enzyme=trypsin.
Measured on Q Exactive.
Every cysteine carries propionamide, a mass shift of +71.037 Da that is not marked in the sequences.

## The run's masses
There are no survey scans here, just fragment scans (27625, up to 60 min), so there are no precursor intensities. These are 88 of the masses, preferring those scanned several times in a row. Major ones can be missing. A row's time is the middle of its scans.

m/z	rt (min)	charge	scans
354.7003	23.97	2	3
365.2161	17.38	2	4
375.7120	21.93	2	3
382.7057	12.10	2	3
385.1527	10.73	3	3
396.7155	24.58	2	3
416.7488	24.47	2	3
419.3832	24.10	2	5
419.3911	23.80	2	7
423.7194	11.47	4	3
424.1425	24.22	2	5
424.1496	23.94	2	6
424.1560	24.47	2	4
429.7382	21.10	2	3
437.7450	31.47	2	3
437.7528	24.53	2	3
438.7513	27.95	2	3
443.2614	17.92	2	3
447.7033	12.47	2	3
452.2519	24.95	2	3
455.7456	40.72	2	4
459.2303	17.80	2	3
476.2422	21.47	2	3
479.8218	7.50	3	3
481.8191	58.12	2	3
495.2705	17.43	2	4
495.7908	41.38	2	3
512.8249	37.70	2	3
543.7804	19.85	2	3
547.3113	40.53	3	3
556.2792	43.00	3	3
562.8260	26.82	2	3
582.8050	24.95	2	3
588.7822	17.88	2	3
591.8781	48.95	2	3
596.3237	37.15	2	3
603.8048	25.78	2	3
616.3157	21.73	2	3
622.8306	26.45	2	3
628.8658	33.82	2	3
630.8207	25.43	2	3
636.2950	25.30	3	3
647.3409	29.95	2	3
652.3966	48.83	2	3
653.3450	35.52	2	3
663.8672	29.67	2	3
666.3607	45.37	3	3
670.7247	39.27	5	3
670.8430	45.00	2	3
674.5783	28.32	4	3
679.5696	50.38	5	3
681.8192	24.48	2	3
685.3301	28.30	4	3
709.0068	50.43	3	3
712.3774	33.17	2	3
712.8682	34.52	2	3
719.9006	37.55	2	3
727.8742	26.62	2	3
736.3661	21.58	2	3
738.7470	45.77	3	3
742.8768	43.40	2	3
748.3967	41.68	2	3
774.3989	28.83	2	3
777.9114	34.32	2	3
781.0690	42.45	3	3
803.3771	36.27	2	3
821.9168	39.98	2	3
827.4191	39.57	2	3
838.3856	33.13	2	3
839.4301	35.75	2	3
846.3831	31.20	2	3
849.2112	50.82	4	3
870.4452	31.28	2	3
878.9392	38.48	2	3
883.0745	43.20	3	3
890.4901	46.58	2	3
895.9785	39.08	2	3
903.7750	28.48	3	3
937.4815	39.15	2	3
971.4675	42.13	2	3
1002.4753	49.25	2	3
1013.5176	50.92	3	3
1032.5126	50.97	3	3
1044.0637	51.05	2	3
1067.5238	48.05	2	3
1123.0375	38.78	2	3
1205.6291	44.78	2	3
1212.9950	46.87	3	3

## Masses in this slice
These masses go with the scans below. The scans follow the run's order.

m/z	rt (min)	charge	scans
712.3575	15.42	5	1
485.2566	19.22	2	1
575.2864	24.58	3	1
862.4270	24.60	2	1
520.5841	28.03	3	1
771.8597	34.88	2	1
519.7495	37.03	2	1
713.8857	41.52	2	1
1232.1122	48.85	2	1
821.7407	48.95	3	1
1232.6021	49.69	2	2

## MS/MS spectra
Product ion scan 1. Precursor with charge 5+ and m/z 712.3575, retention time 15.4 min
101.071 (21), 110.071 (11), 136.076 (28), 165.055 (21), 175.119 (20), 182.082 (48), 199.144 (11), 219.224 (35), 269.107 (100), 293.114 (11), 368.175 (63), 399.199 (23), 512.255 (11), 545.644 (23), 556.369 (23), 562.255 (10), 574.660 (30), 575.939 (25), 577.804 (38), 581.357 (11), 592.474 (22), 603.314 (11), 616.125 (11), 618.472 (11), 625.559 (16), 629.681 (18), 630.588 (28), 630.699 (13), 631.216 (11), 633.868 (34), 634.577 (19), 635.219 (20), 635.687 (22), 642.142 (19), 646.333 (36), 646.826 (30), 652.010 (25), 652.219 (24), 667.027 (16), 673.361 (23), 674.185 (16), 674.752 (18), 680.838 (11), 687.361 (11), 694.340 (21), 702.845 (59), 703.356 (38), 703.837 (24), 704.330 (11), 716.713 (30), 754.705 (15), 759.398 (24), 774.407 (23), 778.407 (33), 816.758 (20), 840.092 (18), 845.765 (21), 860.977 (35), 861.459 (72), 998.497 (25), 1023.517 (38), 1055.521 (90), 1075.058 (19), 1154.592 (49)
Candidate: none found

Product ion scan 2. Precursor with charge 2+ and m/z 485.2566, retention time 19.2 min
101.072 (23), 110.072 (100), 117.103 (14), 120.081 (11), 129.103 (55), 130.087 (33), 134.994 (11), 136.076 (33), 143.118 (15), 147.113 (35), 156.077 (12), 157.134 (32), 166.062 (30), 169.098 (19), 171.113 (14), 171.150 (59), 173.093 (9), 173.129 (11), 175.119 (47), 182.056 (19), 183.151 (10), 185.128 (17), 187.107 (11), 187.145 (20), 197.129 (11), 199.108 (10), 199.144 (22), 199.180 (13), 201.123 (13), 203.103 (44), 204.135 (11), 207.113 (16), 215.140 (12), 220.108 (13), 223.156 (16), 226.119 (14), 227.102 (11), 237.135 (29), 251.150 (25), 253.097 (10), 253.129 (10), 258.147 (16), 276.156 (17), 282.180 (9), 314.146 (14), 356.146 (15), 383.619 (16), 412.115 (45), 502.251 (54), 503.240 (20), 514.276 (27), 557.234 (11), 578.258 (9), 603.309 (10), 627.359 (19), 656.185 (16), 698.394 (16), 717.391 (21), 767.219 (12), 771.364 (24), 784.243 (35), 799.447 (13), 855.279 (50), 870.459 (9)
Candidate: unassigned

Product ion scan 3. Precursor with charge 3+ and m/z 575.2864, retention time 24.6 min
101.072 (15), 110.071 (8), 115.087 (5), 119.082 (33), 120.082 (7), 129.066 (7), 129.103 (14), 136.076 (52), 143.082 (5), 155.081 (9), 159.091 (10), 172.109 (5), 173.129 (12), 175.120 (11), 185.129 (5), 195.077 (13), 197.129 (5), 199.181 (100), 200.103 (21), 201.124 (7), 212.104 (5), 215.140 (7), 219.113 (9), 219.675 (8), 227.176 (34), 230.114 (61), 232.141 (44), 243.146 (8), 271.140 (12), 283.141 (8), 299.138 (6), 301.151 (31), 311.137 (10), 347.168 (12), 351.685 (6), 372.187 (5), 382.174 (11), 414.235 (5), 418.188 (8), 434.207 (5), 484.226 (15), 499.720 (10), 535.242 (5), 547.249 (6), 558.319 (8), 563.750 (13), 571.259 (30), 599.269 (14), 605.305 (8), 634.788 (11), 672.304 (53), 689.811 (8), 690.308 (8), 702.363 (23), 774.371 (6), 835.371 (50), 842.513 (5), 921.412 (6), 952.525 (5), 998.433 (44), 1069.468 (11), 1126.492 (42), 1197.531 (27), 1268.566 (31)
Candidate: IITQAAGAYYTSHDGR (99%)
Fragment assignments: 199.181 is a2; 230.114 is int(TQ); 672.304 is y6; 136.076 is imm Y; 835.371 is y7; 232.141 is y2; 998.433 is y8; 1126.492 is y10; 227.176 is b2; 301.151 is int(TQA); 1268.566 is y12; 571.259 is y5; 1197.531 is y11; 200.103 is int(QA); 101.072 is imm Q; 484.226 is y4; 599.269 is y11^2; 563.750 is y10^2; 347.168 is y3; 271.140 is int(QAA); 175.120 is y1; 634.788 is y12^2; 1069.468 is y9; 499.720 is y8^2; 690.308 is y13-17^2; 110.071 is imm H; 689.811 is y13-18^2; 418.188 is y7^2; 283.141 is int(TQA-18); 129.066 is int(AG); 215.140 is int(IT); 212.104 is int(TQ-18); 172.109 is int(QA-28); 535.242 is y9^2; 143.082 is int(AA); 372.187 is int(TQAA); 115.087 is int(AA-28); 197.129 is int(IT-18); 414.235 is int(ITQA)

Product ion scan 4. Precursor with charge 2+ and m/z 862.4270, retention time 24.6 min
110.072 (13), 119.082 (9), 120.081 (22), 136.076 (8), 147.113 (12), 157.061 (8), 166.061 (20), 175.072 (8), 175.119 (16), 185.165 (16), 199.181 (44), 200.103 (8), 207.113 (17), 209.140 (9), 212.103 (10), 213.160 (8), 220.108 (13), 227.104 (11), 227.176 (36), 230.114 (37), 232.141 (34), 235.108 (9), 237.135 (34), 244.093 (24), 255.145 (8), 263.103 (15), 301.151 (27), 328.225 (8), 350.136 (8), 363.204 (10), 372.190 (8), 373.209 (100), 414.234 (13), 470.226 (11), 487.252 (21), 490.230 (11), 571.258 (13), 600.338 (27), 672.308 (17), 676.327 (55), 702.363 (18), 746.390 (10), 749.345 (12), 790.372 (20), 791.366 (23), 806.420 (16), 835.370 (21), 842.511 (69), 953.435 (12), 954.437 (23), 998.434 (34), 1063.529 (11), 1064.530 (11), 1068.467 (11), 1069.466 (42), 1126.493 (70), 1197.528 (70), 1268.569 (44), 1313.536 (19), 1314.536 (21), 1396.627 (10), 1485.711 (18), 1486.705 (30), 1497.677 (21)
Same neutral mass as scan 3, in a different charge state and at about the same time. Shared peaks include that scan's y5, y6, y7, y8, y9, y10, y11 and y12.
Candidate: IITQAAGAYYTSHDGR (99%)
Fragment assignments: 1126.493 is y10; 1197.528 is y11; 199.181 is a2; 1268.569 is y12; 1069.466 is y9; 227.176 is b2; 998.434 is y8; 232.141 is y2; 301.151 is int(TQA); 1497.677 is y14; 835.370 is y7; 672.308 is y6; 175.119 is y1; 414.234 is int(ITQA); 571.258 is y5; 110.072 is imm H; 749.345 is y14^2; 1396.627 is y13; 200.103 is int(AAG); 372.190 is int(TQAA); 136.076 is imm Y; 328.225 is b3

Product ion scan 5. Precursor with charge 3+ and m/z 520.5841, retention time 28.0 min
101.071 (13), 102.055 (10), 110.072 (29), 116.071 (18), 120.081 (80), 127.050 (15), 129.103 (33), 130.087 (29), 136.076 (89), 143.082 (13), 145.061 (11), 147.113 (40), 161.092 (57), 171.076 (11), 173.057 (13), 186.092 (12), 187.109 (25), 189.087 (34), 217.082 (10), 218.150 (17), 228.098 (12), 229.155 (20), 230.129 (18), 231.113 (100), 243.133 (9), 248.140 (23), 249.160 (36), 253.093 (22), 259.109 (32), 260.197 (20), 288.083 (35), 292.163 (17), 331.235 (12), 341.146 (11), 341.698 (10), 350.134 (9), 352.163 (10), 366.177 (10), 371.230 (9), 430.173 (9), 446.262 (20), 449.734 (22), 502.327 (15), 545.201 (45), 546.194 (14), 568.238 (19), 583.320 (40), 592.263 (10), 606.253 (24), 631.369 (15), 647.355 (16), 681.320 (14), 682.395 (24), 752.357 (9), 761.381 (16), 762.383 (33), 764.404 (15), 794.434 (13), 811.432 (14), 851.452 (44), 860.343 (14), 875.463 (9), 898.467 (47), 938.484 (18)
Candidate: QFGDDVSEVHDIAK (99%)
Fragment assignments: 120.081 is imm F; 898.467 is y8; 545.201 is b5-18; 147.113 is y1; 583.320 is y5; 288.083 is int(GDD); 129.103 is y1-18; 259.109 is b2-17; 130.087 is y1-17; 110.072 is imm H; 606.253 is b11-18^2; 682.395 is y6; 248.140 is a2; 449.734 is y8^2; 446.262 is y4; 292.163 is y5^2; 218.150 is y2; 860.343 is b8-18; 811.432 is y7; 101.071 is a1; 331.235 is y3; 366.177 is int(EVH); 102.055 is imm E; 352.163 is int(VHD); 341.698 is y6^2; 430.173 is b4-18

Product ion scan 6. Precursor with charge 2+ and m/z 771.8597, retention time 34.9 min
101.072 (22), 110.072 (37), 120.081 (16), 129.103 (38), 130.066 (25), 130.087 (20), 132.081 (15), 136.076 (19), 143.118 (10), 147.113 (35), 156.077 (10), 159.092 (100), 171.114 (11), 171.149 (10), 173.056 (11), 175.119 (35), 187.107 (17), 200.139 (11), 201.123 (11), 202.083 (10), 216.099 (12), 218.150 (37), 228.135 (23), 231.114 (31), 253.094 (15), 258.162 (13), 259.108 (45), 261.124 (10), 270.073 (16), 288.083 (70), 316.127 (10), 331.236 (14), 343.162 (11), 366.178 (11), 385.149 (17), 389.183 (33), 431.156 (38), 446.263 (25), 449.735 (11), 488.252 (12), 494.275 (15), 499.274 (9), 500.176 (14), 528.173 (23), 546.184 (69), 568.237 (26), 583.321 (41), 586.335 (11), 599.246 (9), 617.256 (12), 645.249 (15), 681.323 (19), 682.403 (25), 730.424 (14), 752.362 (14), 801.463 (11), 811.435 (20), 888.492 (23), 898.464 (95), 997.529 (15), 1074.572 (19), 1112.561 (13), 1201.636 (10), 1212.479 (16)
Against scan 5, this peptide measures about 17.03 Da lighter. The peaks in common include scan 5's y1, y2, y3, y4, y5, y7, y8 and y8^2.
Candidate: (-17.03)-QFGDDVSEVHDIAK (99%)
Fragment assignments: 898.464 is y8; 288.083 is int(GDD); 546.184 is b5; 259.108 is b2; 583.321 is y5; 431.156 is b4; 129.103 is y1-18; 110.072 is imm H; 218.150 is y2; 147.113 is y1; 231.114 is a2; 446.263 is y4; 528.173 is b5-18; 101.072 is imm Q; 811.435 is y7; 130.087 is y1-17; 187.107 is int(VS); 120.081 is imm F; 1212.479 is b11; 997.529 is y9; 253.094 is int(HD); 645.249 is b6; 331.236 is y3; 1112.561 is y10; 617.256 is a6; 173.056 is int(GD); 200.139 is y2-18; 201.123 is y2-17; 366.178 is int(EVH); 449.735 is y8^2; 316.127 is b3; 499.274 is y9^2

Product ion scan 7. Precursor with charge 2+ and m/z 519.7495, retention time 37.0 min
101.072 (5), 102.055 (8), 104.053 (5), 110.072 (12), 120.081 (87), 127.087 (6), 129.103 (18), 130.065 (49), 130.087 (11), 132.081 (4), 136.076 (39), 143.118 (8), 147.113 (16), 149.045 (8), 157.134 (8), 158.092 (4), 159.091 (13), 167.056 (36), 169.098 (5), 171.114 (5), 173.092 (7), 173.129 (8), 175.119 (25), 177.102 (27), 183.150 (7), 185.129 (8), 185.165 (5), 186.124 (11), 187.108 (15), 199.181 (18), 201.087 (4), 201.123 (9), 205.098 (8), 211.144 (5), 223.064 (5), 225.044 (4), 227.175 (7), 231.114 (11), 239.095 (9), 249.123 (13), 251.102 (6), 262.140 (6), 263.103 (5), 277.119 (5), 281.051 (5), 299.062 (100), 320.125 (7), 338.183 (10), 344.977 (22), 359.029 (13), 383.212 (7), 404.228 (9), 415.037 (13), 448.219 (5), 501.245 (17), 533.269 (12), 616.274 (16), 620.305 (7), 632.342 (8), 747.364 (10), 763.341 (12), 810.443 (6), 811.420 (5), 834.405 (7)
Candidate: GFDVTAWDK (85%)
Fragment assignments: 120.081 is imm F; 177.102 is a2; 129.103 is y1-18; 501.245 is y4-18; 147.113 is y1; 159.091 is imm W; 130.087 is y1-17; 205.098 is b2; 620.305 is y5; 320.125 is b3; 834.405 is y7; 262.140 is y2; 448.219 is y3

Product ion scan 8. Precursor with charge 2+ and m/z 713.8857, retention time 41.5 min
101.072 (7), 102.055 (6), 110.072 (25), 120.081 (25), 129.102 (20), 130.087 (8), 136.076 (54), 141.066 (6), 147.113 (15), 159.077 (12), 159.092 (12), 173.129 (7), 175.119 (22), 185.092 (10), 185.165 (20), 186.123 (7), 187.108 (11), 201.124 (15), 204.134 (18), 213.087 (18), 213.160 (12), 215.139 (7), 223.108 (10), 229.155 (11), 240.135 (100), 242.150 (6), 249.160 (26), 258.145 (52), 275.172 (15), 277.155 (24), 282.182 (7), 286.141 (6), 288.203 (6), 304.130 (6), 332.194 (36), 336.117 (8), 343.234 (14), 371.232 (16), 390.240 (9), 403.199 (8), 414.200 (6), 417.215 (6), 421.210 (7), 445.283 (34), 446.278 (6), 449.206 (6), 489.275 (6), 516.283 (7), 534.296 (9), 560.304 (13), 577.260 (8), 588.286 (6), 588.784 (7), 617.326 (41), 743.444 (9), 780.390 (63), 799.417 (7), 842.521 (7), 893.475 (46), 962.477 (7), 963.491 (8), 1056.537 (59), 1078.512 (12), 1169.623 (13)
Candidate: ASVIYLYGDLGAGK (99%)
Fragment assignments: 240.135 is b3-18; 780.390 is y8; 1056.537 is y10; 136.076 is imm Y; 258.145 is b3; 893.475 is y9; 617.326 is y7; 332.194 is y4; 445.283 is y5; 249.160 is int(IY-28); 277.155 is int(IY); 129.102 is y1-18; 185.165 is int(VI-28); 204.134 is y2; 371.232 is b4; 147.113 is y1; 275.172 is y3; 343.234 is a4; 1169.623 is y11; 560.304 is y6; 159.077 is b2; 213.160 is int(VI); 187.108 is y2-17; 534.296 is b5; 390.240 is int(IYL); 130.087 is y1-17; 516.283 is b5-18; 186.123 is y2-18; 242.150 is int(LGA); 449.206 is int(LYGD); 141.066 is b2-18; 286.141 is int(GDL)

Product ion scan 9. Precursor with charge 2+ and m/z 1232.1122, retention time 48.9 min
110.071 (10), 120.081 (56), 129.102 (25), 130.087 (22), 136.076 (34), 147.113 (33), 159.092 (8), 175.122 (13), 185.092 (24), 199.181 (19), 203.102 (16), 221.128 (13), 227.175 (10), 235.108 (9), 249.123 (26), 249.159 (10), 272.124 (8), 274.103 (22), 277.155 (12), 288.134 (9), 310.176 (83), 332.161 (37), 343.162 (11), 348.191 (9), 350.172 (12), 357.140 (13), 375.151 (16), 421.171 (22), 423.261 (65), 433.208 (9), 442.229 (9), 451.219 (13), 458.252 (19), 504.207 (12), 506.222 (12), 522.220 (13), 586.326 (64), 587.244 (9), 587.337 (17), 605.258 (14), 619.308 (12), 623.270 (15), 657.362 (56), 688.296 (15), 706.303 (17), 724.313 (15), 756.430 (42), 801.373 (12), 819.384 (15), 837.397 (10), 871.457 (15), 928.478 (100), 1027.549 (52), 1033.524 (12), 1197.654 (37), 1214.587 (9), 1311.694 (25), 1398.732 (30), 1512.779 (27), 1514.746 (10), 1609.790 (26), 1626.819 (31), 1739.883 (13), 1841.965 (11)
Candidate: TTFTGDTLNNSNGLVGDVAYLYK (99%)
Fragment assignments: 928.478 is y8; 310.176 is y2; 423.261 is y3; 586.326 is y4; 657.362 is y5; 120.081 is imm F; 1027.549 is y9; 756.430 is y6; 1197.654 is y11; 332.161 is b3-18; 136.076 is imm Y; 147.113 is y1; 1626.819 is y15; 1398.732 is y13; 1512.779 is y14; 249.123 is int(TF); 1609.790 is y15-17; 129.102 is y1-18; 1311.694 is y12; 185.092 is b2-18; 421.171 is int(FTGD); 130.087 is y1-17; 274.103 is int(TGD); 706.303 is b7-18; 203.102 is b2; 375.151 is int(TGDT); 871.457 is y7; 724.313 is b7; 623.270 is b6; 819.384 is b8-18; 605.258 is b6-18; 221.128 is int(TF-28); 451.219 is b4; 1739.883 is y16; 350.172 is b3; 277.155 is int(YL); 343.162 is int(GDVA); 249.159 is int(YL-28); 837.397 is b8; 348.191 is int(AYL); 235.108 is int(AY); 433.208 is b4-18; 272.124 is int(VGD)

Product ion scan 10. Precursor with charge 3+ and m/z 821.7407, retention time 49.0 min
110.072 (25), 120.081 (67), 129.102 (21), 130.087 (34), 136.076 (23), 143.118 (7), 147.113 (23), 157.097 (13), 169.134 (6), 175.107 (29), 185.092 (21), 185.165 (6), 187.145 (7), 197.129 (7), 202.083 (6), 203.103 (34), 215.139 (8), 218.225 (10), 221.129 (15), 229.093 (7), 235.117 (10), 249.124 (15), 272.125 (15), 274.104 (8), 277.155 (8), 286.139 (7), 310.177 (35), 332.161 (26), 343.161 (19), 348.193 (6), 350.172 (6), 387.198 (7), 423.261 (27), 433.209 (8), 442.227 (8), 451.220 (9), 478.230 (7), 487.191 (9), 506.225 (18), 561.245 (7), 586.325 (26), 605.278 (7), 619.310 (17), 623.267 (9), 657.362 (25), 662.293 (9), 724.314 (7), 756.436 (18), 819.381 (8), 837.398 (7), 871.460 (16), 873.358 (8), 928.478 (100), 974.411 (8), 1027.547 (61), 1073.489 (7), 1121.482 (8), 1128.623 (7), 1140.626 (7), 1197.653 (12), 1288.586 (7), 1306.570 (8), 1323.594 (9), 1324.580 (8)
Same neutral mass as scan 9, at another charge and at about the same time. Recurring here: scan 9's y3, y4, y5, y6, y7, y8, y9 and y11.
Candidate: TTFTGDTLNNSNGLVGDVAYLYK (99%)
Fragment assignments: 928.478 is y8; 120.081 is imm F; 1027.547 is y9; 310.177 is y2; 203.103 is b2; 130.087 is y1-17; 175.107 is a2; 423.261 is y3; 332.161 is b3-18; 586.325 is y4; 657.362 is y5; 147.113 is y1; 136.076 is imm Y; 185.092 is b2-18; 129.102 is y1-18; 343.161 is int(GDVA); 756.436 is y6; 871.460 is y7; 272.125 is int(VGD); 221.129 is int(TF-28); 249.124 is int(TF); 157.097 is int(VG); 1197.653 is y11; 1323.594 is b13; 451.220 is b4; 623.267 is b6; 274.104 is int(TGD); 277.155 is int(YL); 215.139 is int(TL); 433.209 is b4-18; 286.139 is int(DVA); 724.314 is b7; 229.093 is int(NN); 187.145 is int(TL-28); 837.398 is b8; 197.129 is int(TL-18); 1140.626 is y10; 348.193 is int(AYL); 202.083 is int(NS); 350.172 is b3

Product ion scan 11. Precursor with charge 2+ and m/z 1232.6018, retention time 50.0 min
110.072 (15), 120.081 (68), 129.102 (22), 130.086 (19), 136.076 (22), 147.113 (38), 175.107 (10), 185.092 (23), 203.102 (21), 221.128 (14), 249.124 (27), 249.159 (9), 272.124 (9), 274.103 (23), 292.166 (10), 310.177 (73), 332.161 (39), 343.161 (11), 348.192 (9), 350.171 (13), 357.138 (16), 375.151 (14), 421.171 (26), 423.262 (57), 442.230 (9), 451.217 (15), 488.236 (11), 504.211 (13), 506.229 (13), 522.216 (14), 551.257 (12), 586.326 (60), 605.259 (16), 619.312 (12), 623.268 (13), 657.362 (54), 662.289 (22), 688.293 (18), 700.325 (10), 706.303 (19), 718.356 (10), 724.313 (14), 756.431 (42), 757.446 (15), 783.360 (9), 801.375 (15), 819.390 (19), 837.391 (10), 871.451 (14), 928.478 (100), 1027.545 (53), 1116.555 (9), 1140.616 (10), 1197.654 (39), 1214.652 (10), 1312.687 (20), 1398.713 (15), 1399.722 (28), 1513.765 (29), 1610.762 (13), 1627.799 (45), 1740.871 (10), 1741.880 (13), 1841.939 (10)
Against scan 9, this peptide measures about 0.98 Da heavier. The peaks in common include that scan's y3, y4, y5, y6, y7, y8, y9 and y11. Shifted by that mass: that scan's y12 to 1312.687, y13 to 1399.722, y14 to 1513.765, y15 to 1627.799, y16 to 1740.871.
Candidate: TTFTGDTLNNSN(+0.98)GLVGDVAYLYK (98%)
Fragment assignments: 928.478 is y8; 310.177 is y2; 120.081 is imm F; 586.326 is y4; 423.262 is y3; 657.362 is y5; 1027.545 is y9; 1627.799 is y15; 756.431 is y6; 1197.654 is y11; 332.161 is b3-18; 147.113 is y1; 1513.765 is y14; 1399.722 is y13; 249.124 is int(TF); 421.171 is int(FTGD); 274.103 is int(TGD); 185.092 is b2-18; 136.076 is imm Y; 129.102 is y1-18; 203.102 is b2; 1312.687 is y12; 819.390 is b8-18; 706.303 is b7-18; 130.086 is y1-17; 605.259 is b6-18; 451.217 is b4; 221.128 is int(TF-28); 724.313 is b7; 375.151 is int(TGDT); 871.451 is y7; 350.171 is b3; 623.268 is b6; 1741.880 is y16 M+1; 1610.762 is y15-17; 343.161 is int(GDVA); 1140.616 is y10; 1740.871 is y16; 292.166 is y2-18; 1841.939 is y17; 837.391 is b8; 175.107 is a2; 348.192 is int(AYL); 272.124 is int(VGD)

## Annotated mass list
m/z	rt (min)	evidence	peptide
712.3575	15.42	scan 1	not assigned
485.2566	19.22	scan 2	not assigned
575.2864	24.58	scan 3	IITQAAGAYYTSHDGR
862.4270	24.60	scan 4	IITQAAGAYYTSHDGR
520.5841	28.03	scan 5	QFGDDVSEVHDIAK
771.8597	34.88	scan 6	(-17.03)-QFGDDVSEVHDIAK
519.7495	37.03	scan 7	GFDVTAWDK
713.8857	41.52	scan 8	ASVIYLYGDLGAGK
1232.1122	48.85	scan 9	TTFTGDTLNNSNGLVGDVAYLYK
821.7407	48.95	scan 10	TTFTGDTLNNSNGLVGDVAYLYK
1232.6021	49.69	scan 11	TTFTGDTLNNSN(+0.98)GLVGDVAYLYK